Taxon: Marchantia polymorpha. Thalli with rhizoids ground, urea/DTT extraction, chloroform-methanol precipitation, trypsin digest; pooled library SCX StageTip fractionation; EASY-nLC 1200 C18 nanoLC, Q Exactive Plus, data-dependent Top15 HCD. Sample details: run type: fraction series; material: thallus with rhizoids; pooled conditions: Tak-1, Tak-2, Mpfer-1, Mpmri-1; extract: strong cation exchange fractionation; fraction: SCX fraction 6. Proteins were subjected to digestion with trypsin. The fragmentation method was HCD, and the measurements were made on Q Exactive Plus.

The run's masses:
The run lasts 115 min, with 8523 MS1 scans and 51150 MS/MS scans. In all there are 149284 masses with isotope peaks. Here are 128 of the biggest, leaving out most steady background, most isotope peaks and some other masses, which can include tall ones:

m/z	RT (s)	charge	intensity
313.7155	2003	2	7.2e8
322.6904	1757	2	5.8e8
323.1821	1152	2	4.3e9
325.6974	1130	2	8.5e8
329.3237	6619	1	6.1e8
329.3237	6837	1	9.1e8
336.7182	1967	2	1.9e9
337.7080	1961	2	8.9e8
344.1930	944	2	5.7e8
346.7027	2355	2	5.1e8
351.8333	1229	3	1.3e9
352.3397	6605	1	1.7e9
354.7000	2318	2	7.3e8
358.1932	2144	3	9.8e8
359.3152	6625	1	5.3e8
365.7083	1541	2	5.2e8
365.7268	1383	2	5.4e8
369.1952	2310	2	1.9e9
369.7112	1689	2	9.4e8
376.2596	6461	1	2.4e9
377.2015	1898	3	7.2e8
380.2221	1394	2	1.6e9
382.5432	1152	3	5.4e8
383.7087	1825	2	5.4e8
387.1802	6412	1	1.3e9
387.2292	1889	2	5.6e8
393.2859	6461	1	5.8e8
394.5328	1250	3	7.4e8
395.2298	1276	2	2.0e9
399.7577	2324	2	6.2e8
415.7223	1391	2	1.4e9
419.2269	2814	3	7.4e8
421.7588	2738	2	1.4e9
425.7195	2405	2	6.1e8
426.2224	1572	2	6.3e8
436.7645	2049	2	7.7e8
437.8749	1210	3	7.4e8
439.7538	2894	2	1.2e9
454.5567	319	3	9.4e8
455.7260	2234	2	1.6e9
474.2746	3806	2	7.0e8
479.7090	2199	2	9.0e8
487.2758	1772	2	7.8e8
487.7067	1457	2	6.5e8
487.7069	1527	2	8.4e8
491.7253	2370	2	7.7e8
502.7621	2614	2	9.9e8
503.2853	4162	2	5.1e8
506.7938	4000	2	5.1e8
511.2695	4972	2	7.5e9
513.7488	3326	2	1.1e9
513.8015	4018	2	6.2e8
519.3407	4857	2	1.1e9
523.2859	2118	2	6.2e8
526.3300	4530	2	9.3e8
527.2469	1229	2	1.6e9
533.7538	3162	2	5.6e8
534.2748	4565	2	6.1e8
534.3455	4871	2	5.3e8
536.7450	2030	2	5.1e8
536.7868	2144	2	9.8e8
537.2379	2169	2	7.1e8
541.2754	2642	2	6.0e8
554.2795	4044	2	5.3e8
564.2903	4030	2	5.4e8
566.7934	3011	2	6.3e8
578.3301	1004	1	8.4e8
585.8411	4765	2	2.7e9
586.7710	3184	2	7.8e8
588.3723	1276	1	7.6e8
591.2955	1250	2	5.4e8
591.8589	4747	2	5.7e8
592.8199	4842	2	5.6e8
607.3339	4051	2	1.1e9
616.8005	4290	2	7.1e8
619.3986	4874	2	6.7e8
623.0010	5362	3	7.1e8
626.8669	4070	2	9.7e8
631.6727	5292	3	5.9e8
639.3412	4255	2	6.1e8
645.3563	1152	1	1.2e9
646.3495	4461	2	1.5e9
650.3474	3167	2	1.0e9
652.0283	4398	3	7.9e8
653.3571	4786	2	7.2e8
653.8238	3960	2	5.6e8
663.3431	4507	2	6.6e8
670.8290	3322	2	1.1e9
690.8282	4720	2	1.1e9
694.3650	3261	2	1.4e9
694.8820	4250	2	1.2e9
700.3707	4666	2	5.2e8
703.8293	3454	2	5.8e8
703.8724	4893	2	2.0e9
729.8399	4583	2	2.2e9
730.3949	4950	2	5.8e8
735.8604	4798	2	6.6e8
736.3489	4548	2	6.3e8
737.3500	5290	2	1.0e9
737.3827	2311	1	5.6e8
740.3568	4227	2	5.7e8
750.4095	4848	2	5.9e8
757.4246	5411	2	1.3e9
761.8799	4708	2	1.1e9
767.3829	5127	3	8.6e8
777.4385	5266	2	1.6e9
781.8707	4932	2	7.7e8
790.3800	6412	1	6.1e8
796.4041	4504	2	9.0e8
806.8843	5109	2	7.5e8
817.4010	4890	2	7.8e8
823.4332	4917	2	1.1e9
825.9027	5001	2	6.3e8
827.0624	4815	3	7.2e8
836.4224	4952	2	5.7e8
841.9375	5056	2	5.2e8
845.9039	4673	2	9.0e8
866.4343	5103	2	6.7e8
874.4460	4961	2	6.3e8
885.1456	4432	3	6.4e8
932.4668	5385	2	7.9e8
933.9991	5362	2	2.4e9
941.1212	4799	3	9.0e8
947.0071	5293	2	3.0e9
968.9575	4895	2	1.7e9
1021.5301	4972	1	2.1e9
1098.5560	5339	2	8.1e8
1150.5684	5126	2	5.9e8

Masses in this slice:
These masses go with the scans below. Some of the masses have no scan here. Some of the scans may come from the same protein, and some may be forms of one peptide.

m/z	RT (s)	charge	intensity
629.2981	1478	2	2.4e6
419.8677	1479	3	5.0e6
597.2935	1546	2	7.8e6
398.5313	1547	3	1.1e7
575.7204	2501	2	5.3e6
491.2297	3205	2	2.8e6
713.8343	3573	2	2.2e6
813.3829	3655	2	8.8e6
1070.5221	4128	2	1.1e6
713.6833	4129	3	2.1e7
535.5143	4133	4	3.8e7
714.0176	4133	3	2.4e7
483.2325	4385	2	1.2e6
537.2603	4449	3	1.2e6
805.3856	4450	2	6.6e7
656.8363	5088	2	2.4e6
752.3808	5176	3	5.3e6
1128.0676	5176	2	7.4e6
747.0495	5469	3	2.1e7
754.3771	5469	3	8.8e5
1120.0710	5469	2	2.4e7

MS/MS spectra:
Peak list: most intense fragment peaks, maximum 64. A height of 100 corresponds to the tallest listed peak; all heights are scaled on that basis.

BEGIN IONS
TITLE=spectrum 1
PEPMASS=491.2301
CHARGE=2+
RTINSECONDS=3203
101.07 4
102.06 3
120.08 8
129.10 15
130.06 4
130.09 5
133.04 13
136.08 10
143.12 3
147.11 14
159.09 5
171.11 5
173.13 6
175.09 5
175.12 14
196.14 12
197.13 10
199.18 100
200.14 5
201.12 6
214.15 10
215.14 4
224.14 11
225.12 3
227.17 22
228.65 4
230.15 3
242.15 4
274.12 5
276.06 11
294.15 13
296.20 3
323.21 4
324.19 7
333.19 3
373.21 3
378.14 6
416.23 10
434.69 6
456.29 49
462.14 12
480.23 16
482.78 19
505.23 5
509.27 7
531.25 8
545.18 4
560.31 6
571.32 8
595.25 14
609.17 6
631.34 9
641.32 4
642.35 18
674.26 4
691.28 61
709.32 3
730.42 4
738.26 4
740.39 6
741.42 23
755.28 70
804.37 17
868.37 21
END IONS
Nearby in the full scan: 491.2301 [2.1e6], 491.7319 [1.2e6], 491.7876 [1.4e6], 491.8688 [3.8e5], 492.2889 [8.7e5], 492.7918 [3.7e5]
Interpreted peaks: y1 +K = 147.11 | y2 +M[Oxidation] = 294.15 | y3 +W = 480.23 | y4 +D = 595.25 | y5 +C[Carbamidomethyl] = 755.28 | y5++ = 378.14 | y6 +L = 868.37 | y6++ = 434.69 | b2 +LL = 227.17 | y1-H2O = 129.10 | y1-NH3 = 130.09 | y2-CH4SO = 230.15 | y3-CH4SO = 416.23 | y5-CH4SO = 691.28 | y5-NH3 = 738.26 | y6-CH4SO = 804.37 | a2 = 199.18 | int. C[Carbamidomethyl]DW = 462.14 | int. C[Carbamidomethyl]DWM[Oxidation] = 609.17 | Imm-C(cam) = 133.04 | Imm-W = 159.09
Sequence: LLC[Carbamidomethyl]DWM[Oxidation]K
Match confidence: firm, 99%
Apparently also in the isolation window: QLVADPIAR, 2+, precursor 491.79. Ions: y1 = 175.12 | b2 = 242.15 | y4 = 456.29 | y5 = 571.32 | y6 = 642.35 | y7 = 741.42

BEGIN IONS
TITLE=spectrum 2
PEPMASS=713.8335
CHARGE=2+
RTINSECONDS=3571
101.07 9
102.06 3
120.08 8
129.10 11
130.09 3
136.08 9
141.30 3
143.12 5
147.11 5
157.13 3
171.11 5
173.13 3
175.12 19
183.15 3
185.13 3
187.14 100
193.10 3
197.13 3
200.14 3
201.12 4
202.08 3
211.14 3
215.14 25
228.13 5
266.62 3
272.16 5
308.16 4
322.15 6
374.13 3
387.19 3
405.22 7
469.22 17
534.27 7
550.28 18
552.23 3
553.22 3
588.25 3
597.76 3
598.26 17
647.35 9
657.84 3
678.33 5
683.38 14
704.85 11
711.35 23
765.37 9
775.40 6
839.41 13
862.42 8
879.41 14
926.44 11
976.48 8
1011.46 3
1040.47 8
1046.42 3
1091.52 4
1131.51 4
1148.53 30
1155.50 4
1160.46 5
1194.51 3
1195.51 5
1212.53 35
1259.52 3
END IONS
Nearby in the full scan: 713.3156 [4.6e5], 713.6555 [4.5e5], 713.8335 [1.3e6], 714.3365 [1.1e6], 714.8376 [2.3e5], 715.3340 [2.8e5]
Interpreted peaks: y1 +R = 175.12 | y2 +M[Oxidation] = 322.15 | y3 +F = 469.22 | y4 +E = 598.26 | y5 +L = 711.35 | y6 +Q = 839.41 | y7 +S = 926.44 | y8 +N = 1040.47 | y9 +D = 1155.50 | y10 +G = 1212.53 | b2 +TL = 215.14 | b3 +G = 272.16 | b4 +D = 387.19 | y3-CH4SO = 405.22 | y4-CH4SO = 534.27 | y5-CH4SO = 647.35 | y6-CH4SO = 775.40 | y8-CH4SO = 976.48 | y10-CH4SO = 1148.53 | y10-H2O = 1194.51 | y10-NH3 = 1195.51 | y10-H2O++ = 597.76 | b2-H2O = 197.13 | a2 = 187.14 | int. LG-CO = 143.12 | int. LG = 171.11 | int. NS = 202.08 | int. GDNS = 374.13 | Imm-Q = 101.07 | Imm-E = 102.06 | Imm-F = 120.08
Sequence: TLGDNSQLEFM[Oxidation]R
Match confidence: firm, 99%

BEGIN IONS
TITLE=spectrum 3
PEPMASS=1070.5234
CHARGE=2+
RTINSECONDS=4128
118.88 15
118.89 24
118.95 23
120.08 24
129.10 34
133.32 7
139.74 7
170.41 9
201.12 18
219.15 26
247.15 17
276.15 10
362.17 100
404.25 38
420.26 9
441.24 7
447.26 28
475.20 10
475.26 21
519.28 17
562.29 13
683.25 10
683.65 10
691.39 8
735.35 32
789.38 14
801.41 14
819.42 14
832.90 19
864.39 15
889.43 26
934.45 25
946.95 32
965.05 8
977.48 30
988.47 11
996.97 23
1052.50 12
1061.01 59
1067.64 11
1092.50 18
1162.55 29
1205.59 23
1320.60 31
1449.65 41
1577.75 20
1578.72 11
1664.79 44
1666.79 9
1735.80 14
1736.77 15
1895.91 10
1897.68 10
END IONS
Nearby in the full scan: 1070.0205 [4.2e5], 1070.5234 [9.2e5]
Interpreted peaks: y2 +EK = 276.15 | y3 +K = 404.25 | y4 +D = 519.28 | y6 +SE = 735.35 | y7 +E = 864.39 | y8 +L = 977.48 | y9 +D = 1092.50 | y10 +L = 1205.59 | y11 +D = 1320.60 | y12 +E = 1449.65 | y13 +K = 1577.75 | y13++ = 789.38 | y14 +S = 1664.79 | y14++ = 832.90 | y15++ +I = 889.43 | y16++ +D = 946.95 | b2 +FV = 247.15 | b3 +D = 362.17 | b4 +I = 475.26 | b5 +S = 562.29 | b7 +KE = 819.42 | b8 +D = 934.45 | b10 +LD = 1162.55 | b15 = 1735.80 | b17++ +KE = 996.97 | y1-H2O = 129.10 | b7-H2O = 801.41 | b17-NH3++ = 988.47 | a2 = 219.15 | a4 = 447.26 | precursor-H2O++ = 1061.01 | int. IS = 201.12 | Imm-F = 120.08
Sequence: FVDISKEDLDLESEDKEK picked at isotope +1
Match confidence: firm, 99%

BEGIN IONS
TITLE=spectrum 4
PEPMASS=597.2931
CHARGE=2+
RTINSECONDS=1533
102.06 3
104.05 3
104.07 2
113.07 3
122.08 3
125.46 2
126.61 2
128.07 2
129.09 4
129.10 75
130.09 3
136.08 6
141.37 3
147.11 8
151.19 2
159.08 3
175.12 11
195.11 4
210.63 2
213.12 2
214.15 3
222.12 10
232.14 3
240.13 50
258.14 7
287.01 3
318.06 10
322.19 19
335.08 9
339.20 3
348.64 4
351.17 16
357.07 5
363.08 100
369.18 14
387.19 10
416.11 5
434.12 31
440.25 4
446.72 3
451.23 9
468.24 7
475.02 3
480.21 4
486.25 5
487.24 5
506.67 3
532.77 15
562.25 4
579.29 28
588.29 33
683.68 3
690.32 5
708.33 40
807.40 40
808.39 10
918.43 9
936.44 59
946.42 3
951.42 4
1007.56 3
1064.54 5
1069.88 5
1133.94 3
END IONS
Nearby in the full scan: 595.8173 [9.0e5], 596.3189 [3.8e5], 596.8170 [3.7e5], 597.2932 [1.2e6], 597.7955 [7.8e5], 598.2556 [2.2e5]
Interpreted peaks: y1 +R = 175.12 | y2 +F = 322.19 | y3 +E = 451.23 | y4 +Q = 579.29 | y5 +E = 708.33 | y6 +V = 807.40 | y7 +E = 936.44 | y8 +K = 1064.54 | y8++ = 532.77 | b2 +EK = 258.14 | b3 +E = 387.19 | b4 +V = 486.25 | y5-H2O = 690.32 | y7-H2O = 918.43 | b2-H2O = 240.13 | b3-H2O = 369.18 | b4-H2O = 468.24 | a1 = 102.06 | precursor-H2O++ = 588.29
Sequence: EKEVEQEFR
Match confidence: firm, 99%

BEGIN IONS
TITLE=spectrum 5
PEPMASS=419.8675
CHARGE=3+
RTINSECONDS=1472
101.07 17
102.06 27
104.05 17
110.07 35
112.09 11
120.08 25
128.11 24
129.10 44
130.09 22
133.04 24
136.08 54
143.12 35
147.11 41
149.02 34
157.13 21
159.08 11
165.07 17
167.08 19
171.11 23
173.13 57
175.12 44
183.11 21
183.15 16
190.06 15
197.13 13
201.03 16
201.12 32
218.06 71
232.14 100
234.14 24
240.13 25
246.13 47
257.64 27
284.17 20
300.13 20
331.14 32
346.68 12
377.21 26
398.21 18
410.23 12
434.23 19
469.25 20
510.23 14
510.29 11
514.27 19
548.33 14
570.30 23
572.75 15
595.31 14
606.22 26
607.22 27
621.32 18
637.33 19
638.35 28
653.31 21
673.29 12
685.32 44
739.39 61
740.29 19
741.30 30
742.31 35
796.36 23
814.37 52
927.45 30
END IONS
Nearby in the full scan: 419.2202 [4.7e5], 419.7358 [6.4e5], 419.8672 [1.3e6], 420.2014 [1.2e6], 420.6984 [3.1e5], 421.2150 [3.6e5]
Interpreted peaks: y1 +K = 147.11 | y2 +H = 284.17 | y3 +N = 398.21 | y4 +A = 469.25 | y5 +T = 570.30 | y6 +D = 685.32 | y7 +E = 814.37 | y8 +I = 927.45 | y10++ +GC[Carbamidomethyl] = 572.75 | b2 +LG = 171.11 | b3 +C[Carbamidomethyl] = 331.14 | y1-H2O = 129.10 | y1-NH3 = 130.09 | y7-H2O = 796.36 | a2 = 143.12 | Imm-E = 102.06 | Imm-H = 110.07 | Imm-C(cam) = 133.04
Sequence: LGC[Carbamidomethyl]IEDTANHK
Match confidence: firm, 99%

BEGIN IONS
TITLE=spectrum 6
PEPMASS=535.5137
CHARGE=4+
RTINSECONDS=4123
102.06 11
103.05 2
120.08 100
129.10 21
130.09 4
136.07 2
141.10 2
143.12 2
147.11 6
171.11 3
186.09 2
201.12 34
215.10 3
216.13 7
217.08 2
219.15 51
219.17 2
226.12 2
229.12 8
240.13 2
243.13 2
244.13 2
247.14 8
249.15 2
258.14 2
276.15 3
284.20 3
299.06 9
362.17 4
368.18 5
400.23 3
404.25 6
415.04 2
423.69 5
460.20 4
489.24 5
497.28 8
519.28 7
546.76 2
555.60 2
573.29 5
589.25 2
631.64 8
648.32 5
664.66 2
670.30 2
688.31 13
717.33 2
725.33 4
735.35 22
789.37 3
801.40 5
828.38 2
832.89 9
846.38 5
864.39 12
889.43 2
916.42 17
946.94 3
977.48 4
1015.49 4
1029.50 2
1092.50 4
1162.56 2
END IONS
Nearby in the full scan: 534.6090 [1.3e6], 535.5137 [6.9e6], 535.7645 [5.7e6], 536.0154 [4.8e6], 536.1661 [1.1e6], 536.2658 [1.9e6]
Interpreted peaks: y1 +K = 147.11 | y2 +E = 276.15 | y3 +K = 404.25 | y4 +D = 519.28 | y5 +E = 648.32 | y6 +S = 735.35 | y6++ = 368.18 | y7 +E = 864.39 | y8 +L = 977.48 | y8++ = 489.24 | y9 +D = 1092.50 | y9++ = 546.76 | y12++ +EDL = 725.33 | y13++ +K = 789.37 | y14++ +S = 832.89 | y14+++ = 555.60 | y15++ +I = 889.43 | y16++ +D = 946.94 | y16+++ = 631.64 | y17+++ +V = 664.66 | b2 +FV = 247.14 | b3 +D = 362.17 | b10 = 1162.56 | y1-H2O = 129.10 | y1-NH3 = 130.09 | y2-H2O = 258.14 | y6-H2O = 717.33 | y7-H2O = 846.38 | y7-H2O++ = 423.69 | a2 = 219.15 | int. IS = 201.12 | int. VD = 215.10 | int. SK = 216.13 | int. ES = 217.08 | int. DI = 229.12 | int. LE = 243.13 | int. DK = 244.13 | int. SKED = 460.20 | Imm-E = 102.06 | Imm-F = 120.08
Sequence: FVDISKEDLDLESEDKEK
Match confidence: firm, 99%

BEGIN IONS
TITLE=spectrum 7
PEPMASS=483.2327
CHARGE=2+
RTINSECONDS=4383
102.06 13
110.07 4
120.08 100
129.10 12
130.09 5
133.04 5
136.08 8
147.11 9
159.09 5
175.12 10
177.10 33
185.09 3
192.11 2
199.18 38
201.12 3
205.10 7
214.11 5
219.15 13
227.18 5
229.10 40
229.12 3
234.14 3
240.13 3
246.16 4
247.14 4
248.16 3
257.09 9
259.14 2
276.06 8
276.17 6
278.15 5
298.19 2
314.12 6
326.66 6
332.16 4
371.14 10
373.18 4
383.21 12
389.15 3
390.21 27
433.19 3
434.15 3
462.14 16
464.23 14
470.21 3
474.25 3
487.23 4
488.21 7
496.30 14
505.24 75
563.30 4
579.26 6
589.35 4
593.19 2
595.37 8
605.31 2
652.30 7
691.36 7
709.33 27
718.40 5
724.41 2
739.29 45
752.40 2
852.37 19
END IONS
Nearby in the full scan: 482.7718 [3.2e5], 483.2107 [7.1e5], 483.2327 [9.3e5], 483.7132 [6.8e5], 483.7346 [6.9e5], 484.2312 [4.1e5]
Relative to scan 1, this peptide measures about 15.99 Da lighter. The peaks in common include that scan's b2 and y1. Shifted by that mass: scan 1's y2 to 278.15, y3 to 464.23, y4 to 579.26, y5 to 739.29, y6 to 852.37.
Interpreted peaks: y1 +K = 147.11 | y2 +M = 278.15 | y3 +W = 464.23 | y4 +D = 579.26 | y5 +C[Carbamidomethyl] = 739.29 | y6 +L = 852.37 | b2 +LL = 227.18 | y1-H2O = 129.10 | y1-NH3 = 130.09 | a2 = 199.18 | int. LC[Carbamidomethyl]D = 389.15 | int. C[Carbamidomethyl]DW = 462.14 | int. C[Carbamidomethyl]DWM = 593.19 | Imm-C(cam) = 133.04 | Imm-W = 159.09
Sequence: LLC[Carbamidomethyl]DWMK
Match confidence: firm, 99%

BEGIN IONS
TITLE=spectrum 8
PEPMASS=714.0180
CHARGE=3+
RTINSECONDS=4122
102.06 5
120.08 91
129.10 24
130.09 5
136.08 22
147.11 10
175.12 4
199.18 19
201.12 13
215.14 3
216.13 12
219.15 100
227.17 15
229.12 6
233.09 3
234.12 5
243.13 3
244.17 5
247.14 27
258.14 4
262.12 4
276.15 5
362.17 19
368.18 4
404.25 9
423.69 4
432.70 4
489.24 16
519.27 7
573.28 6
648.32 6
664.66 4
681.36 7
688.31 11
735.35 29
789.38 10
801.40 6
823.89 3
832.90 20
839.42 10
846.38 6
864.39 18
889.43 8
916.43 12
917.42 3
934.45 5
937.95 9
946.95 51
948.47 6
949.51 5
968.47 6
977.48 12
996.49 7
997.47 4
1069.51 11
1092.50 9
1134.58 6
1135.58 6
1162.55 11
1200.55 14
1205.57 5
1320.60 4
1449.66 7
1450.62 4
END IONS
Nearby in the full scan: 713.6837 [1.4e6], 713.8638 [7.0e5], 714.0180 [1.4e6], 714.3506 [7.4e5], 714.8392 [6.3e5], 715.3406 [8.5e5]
Interpreted peaks: y1 +K = 147.11 | y2 +E = 276.15 | y3 +K = 404.25 | y4 +D = 519.27 | y5 +E = 648.32 | y6 +S = 735.35 | y6++ = 368.18 | y7 +E = 864.39 | y7++ = 432.70 | y8 +L = 977.48 | y8++ = 489.24 | y9 +D = 1092.50 | y11 +DL = 1320.60 | y12 +E = 1449.66 | y13++ +K = 789.38 | y14++ +S = 832.90 | y15++ +I = 889.43 | y16++ +D = 946.95 | y17++ +V = 996.49 | y17+++ = 664.66 | b2 +FV = 247.14 | b3 +D = 362.17 | b8 = 934.45 | b10 +LD = 1162.55 | y1-H2O = 129.10 | y1-NH3 = 130.09 | y2-H2O = 258.14 | y7-H2O = 846.38 | y7-H2O++ = 423.69 | y14-H2O++ = 823.89 | y16-H2O++ = 937.95 | b8-NH3 = 917.42 | a2 = 219.15 | int. IS = 201.12 | int. LE-CO = 215.14 | int. SK = 216.13 | int. DI = 229.12 | int. LE = 243.13 | Imm-E = 102.06 | Imm-F = 120.08
Sequence: FVDISKEDLDLESEDKEK picked at isotope +1
Match confidence: firm, 99%

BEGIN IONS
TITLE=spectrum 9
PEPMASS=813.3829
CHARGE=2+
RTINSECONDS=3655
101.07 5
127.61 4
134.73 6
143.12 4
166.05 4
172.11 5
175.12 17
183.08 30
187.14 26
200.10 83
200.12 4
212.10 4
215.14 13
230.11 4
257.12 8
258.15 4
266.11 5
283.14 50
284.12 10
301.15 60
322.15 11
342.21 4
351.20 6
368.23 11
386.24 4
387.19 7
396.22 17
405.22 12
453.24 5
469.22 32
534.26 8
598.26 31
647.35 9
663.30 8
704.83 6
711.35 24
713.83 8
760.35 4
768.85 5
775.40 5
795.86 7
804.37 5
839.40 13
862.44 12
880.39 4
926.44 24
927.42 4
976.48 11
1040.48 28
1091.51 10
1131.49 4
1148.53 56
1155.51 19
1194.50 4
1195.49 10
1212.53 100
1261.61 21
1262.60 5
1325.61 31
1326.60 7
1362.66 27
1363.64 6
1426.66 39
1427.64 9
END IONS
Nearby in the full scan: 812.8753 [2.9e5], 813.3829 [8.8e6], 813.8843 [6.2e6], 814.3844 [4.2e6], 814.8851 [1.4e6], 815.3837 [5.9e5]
Compared with scan 2, the neutral mass is about 199.10 Da heavier. The peaks in common include scan 2's y3, y4, y5, y6, y7, y8, y9 and y10.
Interpreted peaks: y1 +R = 175.12 | y2 +M[Oxidation] = 322.15 | y3 +F = 469.22 | y4 +E = 598.26 | y5 +L = 711.35 | y6 +Q = 839.40 | y7 +S = 926.44 | y8 +N = 1040.48 | y9 +D = 1155.51 | y10 +G = 1212.53 | y11 +L = 1325.61 | y11++ = 663.30 | y12 +T = 1426.66 | y12++ = 713.83 | b2 +AQ = 200.10 | b3 +T = 301.15 | y2-CH4SO = 258.15 | y3-CH4SO = 405.22 | y4-CH4SO = 534.26 | y5-CH4SO = 647.35 | y6-CH4SO = 775.40 | y7-CH4SO = 862.44 | y8-CH4SO = 976.48 | y9-CH4SO = 1091.51 | y10-CH4SO = 1148.53 | y11-CH4SO = 1261.61 | y12-CH4SO = 1362.66 | y12-H2O++ = 704.83 | y13-H2O++ = 768.85 | b2-NH3 = 183.08 | b3-H2O = 283.14 | b3-NH3 = 284.12 | b4-H2O = 396.22 | b5-H2O = 453.24 | a2 = 172.11 | precursor-H2O++ = 804.37 | int. TL-CO = 187.14 | int. QT-H2O = 212.10 | int. TL = 215.14 | int. QT = 230.11 | int. TLGD = 387.19 | Imm-Q = 101.07
Sequence: AQTLGDNSQLEFM[Oxidation]R
Match confidence: firm, 99%

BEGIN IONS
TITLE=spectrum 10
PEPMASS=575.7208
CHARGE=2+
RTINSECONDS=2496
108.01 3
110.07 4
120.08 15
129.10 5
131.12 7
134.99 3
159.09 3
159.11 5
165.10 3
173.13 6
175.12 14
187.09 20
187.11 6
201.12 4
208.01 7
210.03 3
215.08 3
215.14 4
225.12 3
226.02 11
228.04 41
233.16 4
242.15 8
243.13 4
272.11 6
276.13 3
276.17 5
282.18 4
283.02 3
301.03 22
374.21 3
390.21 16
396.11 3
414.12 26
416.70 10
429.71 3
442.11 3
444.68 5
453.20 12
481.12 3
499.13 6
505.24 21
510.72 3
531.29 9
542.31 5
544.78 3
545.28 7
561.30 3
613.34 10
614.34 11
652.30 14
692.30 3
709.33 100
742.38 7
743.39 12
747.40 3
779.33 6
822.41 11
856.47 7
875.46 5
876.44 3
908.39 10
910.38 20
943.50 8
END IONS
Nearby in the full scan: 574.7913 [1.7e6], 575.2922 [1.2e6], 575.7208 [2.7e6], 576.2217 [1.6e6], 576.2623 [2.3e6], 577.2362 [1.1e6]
Interpreted peaks: none made
Sequence: none found

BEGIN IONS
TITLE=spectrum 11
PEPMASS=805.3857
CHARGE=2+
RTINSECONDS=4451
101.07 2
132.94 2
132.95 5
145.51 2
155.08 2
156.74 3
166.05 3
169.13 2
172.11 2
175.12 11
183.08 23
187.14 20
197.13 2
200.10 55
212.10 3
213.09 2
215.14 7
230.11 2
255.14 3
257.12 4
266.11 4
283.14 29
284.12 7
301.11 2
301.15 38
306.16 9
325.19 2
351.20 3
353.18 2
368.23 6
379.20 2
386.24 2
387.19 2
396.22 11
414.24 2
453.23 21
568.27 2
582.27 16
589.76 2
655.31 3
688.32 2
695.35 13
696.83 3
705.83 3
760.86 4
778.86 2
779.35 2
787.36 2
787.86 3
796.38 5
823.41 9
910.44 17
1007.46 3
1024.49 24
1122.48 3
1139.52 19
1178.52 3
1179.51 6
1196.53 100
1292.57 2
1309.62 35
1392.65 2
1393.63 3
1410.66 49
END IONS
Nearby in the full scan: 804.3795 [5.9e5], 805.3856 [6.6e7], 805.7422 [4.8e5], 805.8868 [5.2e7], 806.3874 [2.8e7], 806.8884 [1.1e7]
Against scan 9, this peptide measures about 15.99 Da lighter. Recurring here: that scan's b2, b3 and y1. Shifted by that mass: that scan's y2 to 306.16, y3 to 453.23, y4 to 582.27, y5 to 695.35, y6 to 823.41.
Interpreted peaks: y1 +R = 175.12 | y2 +M = 306.16 | y3 +F = 453.23 | y4 +E = 582.27 | y5 +L = 695.35 | y6 +Q = 823.41 | y7 +S = 910.44 | y8 +N = 1024.49 | y9 +D = 1139.52 | y10 +G = 1196.53 | y11 +L = 1309.62 | y11++ = 655.31 | y12 +T = 1410.66 | y12++ = 705.83 | b2 +AQ = 200.10 | b3 +T = 301.15 | b4 +L = 414.24 | b8 = 787.36 | y8-NH3 = 1007.46 | y9-NH3 = 1122.48 | y10-H2O = 1178.52 | y10-NH3 = 1179.51 | y10-H2O++ = 589.76 | y12-H2O = 1392.65 | y12-NH3 = 1393.63 | y12-H2O++ = 696.83 | y13-H2O++ = 760.86 | b2-NH3 = 183.08 | b3-H2O = 283.14 | b3-NH3 = 284.12 | b4-H2O = 396.22 | b6-H2O = 568.27 | a2 = 172.11 | a4 = 386.24 | precursor-H2O++ = 796.38 | int. TL-CO = 187.14 | int. TL-H2O = 197.13 | int. QT-H2O = 212.10 | int. TL = 215.14 | int. QT = 230.11 | int. TLGD = 387.19 | Imm-Q = 101.07
Sequence: AQTLGDNSQLEFMR
Match confidence: firm, 99%

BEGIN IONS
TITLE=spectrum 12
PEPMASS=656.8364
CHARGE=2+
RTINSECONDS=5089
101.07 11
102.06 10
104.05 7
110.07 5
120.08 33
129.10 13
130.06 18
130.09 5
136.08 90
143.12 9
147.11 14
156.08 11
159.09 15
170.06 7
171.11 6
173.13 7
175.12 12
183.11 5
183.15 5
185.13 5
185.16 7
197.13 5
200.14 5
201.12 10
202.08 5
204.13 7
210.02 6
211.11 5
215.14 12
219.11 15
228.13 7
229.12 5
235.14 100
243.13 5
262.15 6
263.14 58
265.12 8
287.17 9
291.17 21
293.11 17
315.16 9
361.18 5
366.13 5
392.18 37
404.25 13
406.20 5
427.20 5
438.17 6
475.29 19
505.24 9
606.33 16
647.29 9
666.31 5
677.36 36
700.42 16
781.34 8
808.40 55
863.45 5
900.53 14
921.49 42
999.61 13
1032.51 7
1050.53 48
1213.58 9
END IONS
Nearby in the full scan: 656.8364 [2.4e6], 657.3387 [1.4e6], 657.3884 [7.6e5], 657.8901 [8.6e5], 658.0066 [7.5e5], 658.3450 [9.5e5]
Interpreted peaks: y1 +K = 147.11 | y2 +G = 204.13 | y3 +S = 291.17 | y4 +L = 404.25 | y5 +A = 475.29 | y6 +M = 606.33 | y7 +A = 677.36 | y8 +M = 808.40 | y9 +I = 921.49 | y10 +E = 1050.53 | b2 +VY = 263.14 | b3 +E = 392.18 | y1-H2O = 129.10 | y1-NH3 = 130.09 | y10-H2O = 1032.51 | a2 = 235.14 | int. LS-CO = 173.13 | int. LS-H2O = 183.11 | int. AL = 185.13 | int. LS = 201.12 | int. EI-CO = 215.14 | int. EI = 243.13 | int. YE-CO = 265.12 | int. YE = 293.11 | int. YEI = 406.20 | Imm-E = 102.06 | Imm-M = 104.05 | Imm-Y = 136.08
Sequence: VYEIMAMALSGK
Match confidence: firm, 99%

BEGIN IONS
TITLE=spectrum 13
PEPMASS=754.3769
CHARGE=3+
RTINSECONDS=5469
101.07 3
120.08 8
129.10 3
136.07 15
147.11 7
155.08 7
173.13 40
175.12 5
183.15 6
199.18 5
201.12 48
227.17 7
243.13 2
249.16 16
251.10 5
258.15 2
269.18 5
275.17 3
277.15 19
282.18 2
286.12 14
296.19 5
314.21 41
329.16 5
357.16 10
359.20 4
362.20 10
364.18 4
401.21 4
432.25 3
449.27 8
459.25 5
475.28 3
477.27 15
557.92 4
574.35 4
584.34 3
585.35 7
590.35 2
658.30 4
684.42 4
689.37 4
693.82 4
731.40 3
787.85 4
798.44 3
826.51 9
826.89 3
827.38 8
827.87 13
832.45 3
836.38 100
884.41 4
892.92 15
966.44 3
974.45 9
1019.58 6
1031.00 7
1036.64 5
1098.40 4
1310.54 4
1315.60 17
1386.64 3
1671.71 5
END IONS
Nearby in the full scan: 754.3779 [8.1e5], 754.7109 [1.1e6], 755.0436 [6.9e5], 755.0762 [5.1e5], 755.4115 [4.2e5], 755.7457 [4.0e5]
Interpreted peaks: y1 +K = 147.11 | y2 +Q = 275.17 | y3 +S = 362.20 | y4 +L = 475.28 | y5 +V = 574.35 | y6 +D = 689.37 | y11 = 1315.60 | y11++ = 658.30 | y12 +A = 1386.64 | y12++ = 693.82 | y14++ +GM = 787.85 | y15++ +P = 836.38 | y16++ +I = 892.92 | y17++ +Y = 974.45 | y18++ +L = 1031.00 | b2 +SL = 201.12 | b3 +L = 314.21 | b4 +Y = 477.27 | b5 +I = 590.35 | y1-H2O = 129.10 | y2-NH3 = 258.15 | y15-H2O++ = 827.38 | y15-NH3++ = 827.87 | y16-NH3++ = 884.41 | b3-H2O = 296.19 | b4-H2O = 459.25 | a2 = 173.13 | a4 = 449.27 | int. PG = 155.08 | int. LL-CO = 199.18 | int. LL = 227.17 | int. LY-CO = 249.16 | int. LY = 277.15 | int. PGM = 286.12 | int. PGMA = 357.16 | Imm-Q = 101.07 | Imm-Y = 136.07
Sequence: SLLYIPGMAPYNTEDVLSQK plus a sodium ion in place of a proton (+21.982 Da), site not determined
Match confidence: good, 90%

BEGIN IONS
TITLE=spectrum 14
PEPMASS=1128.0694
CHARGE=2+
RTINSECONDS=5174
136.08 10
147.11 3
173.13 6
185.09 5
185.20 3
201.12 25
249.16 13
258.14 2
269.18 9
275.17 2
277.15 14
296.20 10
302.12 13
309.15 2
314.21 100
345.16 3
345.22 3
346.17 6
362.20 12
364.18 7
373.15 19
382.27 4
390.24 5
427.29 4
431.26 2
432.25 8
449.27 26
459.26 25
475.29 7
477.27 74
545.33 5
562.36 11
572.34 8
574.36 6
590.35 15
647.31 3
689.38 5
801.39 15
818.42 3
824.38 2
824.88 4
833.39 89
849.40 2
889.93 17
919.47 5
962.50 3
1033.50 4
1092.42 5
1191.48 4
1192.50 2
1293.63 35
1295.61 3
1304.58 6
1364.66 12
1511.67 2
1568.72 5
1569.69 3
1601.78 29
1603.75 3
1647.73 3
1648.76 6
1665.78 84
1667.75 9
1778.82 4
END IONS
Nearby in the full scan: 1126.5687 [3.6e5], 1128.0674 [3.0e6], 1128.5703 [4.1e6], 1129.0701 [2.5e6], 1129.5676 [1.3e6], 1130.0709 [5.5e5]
Compared with scan 13, this peptide measures about 5.98 Da lighter. The peaks in common include scan 13's b4, b5, y1, y2, y3, y4, y5 and y6. Shifted by that mass, divided by the ion's charge: that scan's y15++ to 833.39, y16++ to 889.93.
Interpreted peaks: y1 +K = 147.11 | y2 +Q = 275.17 | y3 +S = 362.20 | y4 +L = 475.29 | y5 +V = 574.36 | y6 +D = 689.38 | y7 +E = 818.42 | y8 +T = 919.47 | y11 +PYN = 1293.63 | y11++ = 647.31 | y12 +A = 1364.66 | y14 +GM[Oxidation] = 1568.72 | y15 +P = 1665.78 | y15++ = 833.39 | y16++ +I = 889.93 | b2 +SL = 201.12 | b3 +L = 314.21 | b4 +Y = 477.27 | b5 +I = 590.35 | b9 = 962.50 | y2-NH3 = 258.14 | y7-NH3 = 801.39 | y15-CH4SO = 1601.78 | y15-NH3 = 1648.76 | y15-NH3++ = 824.88 | b3-H2O = 296.20 | b4-H2O = 459.26 | b5-H2O = 572.34 | a2 = 173.13 | a4 = 449.27 | a5 = 562.36 | int. LY-CO = 249.16 | int. LY = 277.15 | int. PGM[Oxidation] = 302.12 | int. PGM[Oxidation]A = 373.15 | int. LLY = 390.24 | Imm-Y = 136.08
Sequence: SLLYIPGM[Oxidation]APYNTEDVLSQK
Match confidence: firm, 99%

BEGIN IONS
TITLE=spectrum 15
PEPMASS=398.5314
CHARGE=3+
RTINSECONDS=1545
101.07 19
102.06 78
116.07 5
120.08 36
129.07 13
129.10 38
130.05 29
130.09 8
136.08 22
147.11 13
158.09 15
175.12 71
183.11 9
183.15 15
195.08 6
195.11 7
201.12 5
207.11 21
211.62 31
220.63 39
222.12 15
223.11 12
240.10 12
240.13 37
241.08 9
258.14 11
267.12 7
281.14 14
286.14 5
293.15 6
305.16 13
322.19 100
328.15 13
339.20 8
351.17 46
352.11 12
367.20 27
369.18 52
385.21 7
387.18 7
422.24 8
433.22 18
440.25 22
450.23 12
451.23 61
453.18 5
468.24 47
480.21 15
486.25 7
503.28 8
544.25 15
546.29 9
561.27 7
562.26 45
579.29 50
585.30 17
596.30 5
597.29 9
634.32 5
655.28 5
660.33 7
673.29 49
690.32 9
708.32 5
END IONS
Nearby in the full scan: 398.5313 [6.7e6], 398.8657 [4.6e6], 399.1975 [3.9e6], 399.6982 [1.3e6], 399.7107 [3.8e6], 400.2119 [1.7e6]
Same neutral mass as scan 4, at another charge and at about the same time. Shared peaks include that scan's b2, b3, b4, y1, y2, y3, y4 and y5.
Interpreted peaks: y1 +R = 175.12 | y2 +F = 322.19 | y3 +E = 451.23 | y4 +Q = 579.29 | y5 +E = 708.32 | b2 +EK = 258.14 | b3 +E = 387.18 | b4 +V = 486.25 | y1-NH3 = 158.09 | y2-NH3 = 305.16 | y3-H2O = 433.22 | y4-H2O = 561.27 | y4-NH3 = 562.26 | y4-H2O++ = 281.14 | y5-H2O = 690.32 | b2-H2O = 240.13 | b3-H2O = 369.18 | b4-H2O = 468.24 | b5-H2O = 597.29 | a1 = 102.06 | Imm-Q = 101.07 | Imm-F = 120.08
Sequence: EKEVEQEFR
Match confidence: firm, 99%

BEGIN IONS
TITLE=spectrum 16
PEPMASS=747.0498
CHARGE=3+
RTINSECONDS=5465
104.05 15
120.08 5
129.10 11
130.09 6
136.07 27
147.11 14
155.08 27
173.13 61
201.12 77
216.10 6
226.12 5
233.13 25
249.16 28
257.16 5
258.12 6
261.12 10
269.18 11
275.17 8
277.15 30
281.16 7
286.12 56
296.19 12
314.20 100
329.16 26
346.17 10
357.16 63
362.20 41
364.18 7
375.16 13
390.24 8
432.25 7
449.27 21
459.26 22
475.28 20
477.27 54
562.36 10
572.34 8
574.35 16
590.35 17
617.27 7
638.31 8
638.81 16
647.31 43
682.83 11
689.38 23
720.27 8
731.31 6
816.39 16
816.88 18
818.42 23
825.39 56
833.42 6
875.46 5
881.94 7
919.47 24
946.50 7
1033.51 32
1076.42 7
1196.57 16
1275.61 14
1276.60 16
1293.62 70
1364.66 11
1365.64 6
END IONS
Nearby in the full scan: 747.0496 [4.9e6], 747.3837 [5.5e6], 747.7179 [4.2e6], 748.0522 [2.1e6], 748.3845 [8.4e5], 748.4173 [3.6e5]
Against scan 14, this peptide measures about 16.00 Da lighter. Recurring here: scan 14's y4, y5, y6, y7, y8, y11, y11++ and y12. Shifted by that mass, divided by the ion's charge: that scan's b9 to 946.50, y15++ to 825.39, y16++ to 881.94.
Interpreted peaks: y1 +K = 147.11 | y2 +Q = 275.17 | y3 +S = 362.20 | y4 +L = 475.28 | y5 +V = 574.35 | y6 +D = 689.38 | y7 +E = 818.42 | y8 +T = 919.47 | y9 +N = 1033.51 | y10 +Y = 1196.57 | y11 +P = 1293.62 | y11++ = 647.31 | y12 +A = 1364.66 | y12++ = 682.83 | y15++ +PGM = 825.39 | y16++ +I = 881.94 | b2 +SL = 201.12 | b3 +L = 314.20 | b4 +Y = 477.27 | b5 +I = 590.35 | b8 +PGM = 875.46 | b9 +A = 946.50 | y1-H2O = 129.10 | y1-NH3 = 130.09 | y2-H2O = 257.16 | y11-H2O = 1275.61 | y11-NH3 = 1276.60 | y11-H2O++ = 638.31 | y11-NH3++ = 638.81 | y15-H2O++ = 816.39 | y15-NH3++ = 816.88 | b3-H2O = 296.19 | b4-H2O = 459.26 | b5-H2O = 572.34 | a2 = 173.13 | a4 = 449.27 | a5 = 562.36 | int. PG = 155.08 | int. NT = 216.10 | int. PY-CO = 233.13 | int. LY-CO = 249.16 | int. PY = 261.12 | int. LY = 277.15 | int. PGM = 286.12 | int. PGMA = 357.16 | int. PYN = 375.16 | int. LLY = 390.24 | int. PGMAPY = 617.27 | Imm-M = 104.05 | Imm-Y = 136.07
Sequence: SLLYIPGMAPYNTEDVLSQK
Match confidence: firm, 99%

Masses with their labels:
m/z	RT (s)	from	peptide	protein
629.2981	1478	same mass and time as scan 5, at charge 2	LGC[Carbamidomethyl]IEDTANHK	Histidine kinase/HSP90-like ATPase domain-containing protein (A0AAF6BIT8)
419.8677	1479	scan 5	LGC[Carbamidomethyl]IEDTANHK	Histidine kinase/HSP90-like ATPase domain-containing protein (A0AAF6BIT8)
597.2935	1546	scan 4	EKEVEQEFR	Histidine kinase/HSP90-like ATPase domain-containing protein (A0AAF6BIT8)
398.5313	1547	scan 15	EKEVEQEFR	Histidine kinase/HSP90-like ATPase domain-containing protein (A0AAF6BIT8)
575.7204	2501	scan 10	unlabelled	-
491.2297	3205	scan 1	LLC[Carbamidomethyl]DWM[Oxidation]K	Histidine kinase/HSP90-like ATPase domain-containing protein (A0AAF6BIT8)
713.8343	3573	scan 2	TLGDNSQLEFM[Oxidation]R	Histidine kinase/HSP90-like ATPase domain-containing protein (A0AAF6BIT8)
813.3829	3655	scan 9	AQTLGDNSQLEFM[Oxidation]R	Histidine kinase/HSP90-like ATPase domain-containing protein (A0AAF6BIT8)
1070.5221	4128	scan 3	FVDISKEDLDLESEDKEK picked at isotope +1	Histidine kinase/HSP90-like ATPase domain-containing protein (A0AAF6BIT8)
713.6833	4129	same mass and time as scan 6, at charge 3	FVDISKEDLDLESEDKEK	Histidine kinase/HSP90-like ATPase domain-containing protein (A0AAF6BIT8)
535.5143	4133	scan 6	FVDISKEDLDLESEDKEK	Histidine kinase/HSP90-like ATPase domain-containing protein (A0AAF6BIT8)
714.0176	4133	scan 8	FVDISKEDLDLESEDKEK picked at isotope +1	Histidine kinase/HSP90-like ATPase domain-containing protein (A0AAF6BIT8)
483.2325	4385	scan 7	LLC[Carbamidomethyl]DWMK	Histidine kinase/HSP90-like ATPase domain-containing protein (A0AAF6BIT8)
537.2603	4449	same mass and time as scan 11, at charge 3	AQTLGDNSQLEFMR	Histidine kinase/HSP90-like ATPase domain-containing protein (A0AAF6BIT8)
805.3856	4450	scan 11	AQTLGDNSQLEFMR	Histidine kinase/HSP90-like ATPase domain-containing protein (A0AAF6BIT8)
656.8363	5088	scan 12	VYEIMAMALSGK	Histidine kinase/HSP90-like ATPase domain-containing protein (A0AAF6BIT8)
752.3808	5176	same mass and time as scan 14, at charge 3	SLLYIPGM[Oxidation]APYNTEDVLSQK	Histidine kinase/HSP90-like ATPase domain-containing protein (A0AAF6BIT8)
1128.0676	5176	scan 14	SLLYIPGM[Oxidation]APYNTEDVLSQK	Histidine kinase/HSP90-like ATPase domain-containing protein (A0AAF6BIT8)
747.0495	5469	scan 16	SLLYIPGMAPYNTEDVLSQK	Histidine kinase/HSP90-like ATPase domain-containing protein (A0AAF6BIT8)
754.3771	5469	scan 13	SLLYIPGMAPYNTEDVLSQK with a sodium ion in place of a proton (+21.982 Da) (unlocalised)	Histidine kinase/HSP90-like ATPase domain-containing protein (A0AAF6BIT8)
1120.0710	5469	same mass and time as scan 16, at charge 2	SLLYIPGMAPYNTEDVLSQK	Histidine kinase/HSP90-like ATPase domain-containing protein (A0AAF6BIT8)

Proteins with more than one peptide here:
- Scans 1, 2, 3, 4, 5, 6, 7, 8, 9, 11, 12, 13, 14, 15 and 16: 8 peptides of Histidine kinase/HSP90-like ATPase domain-containing protein (Mp_5g15940, A0AAF6BIT8). These scans cover residues 432-451, 544-554, 638-671, 711-724 and 783-794 of its 836 residues.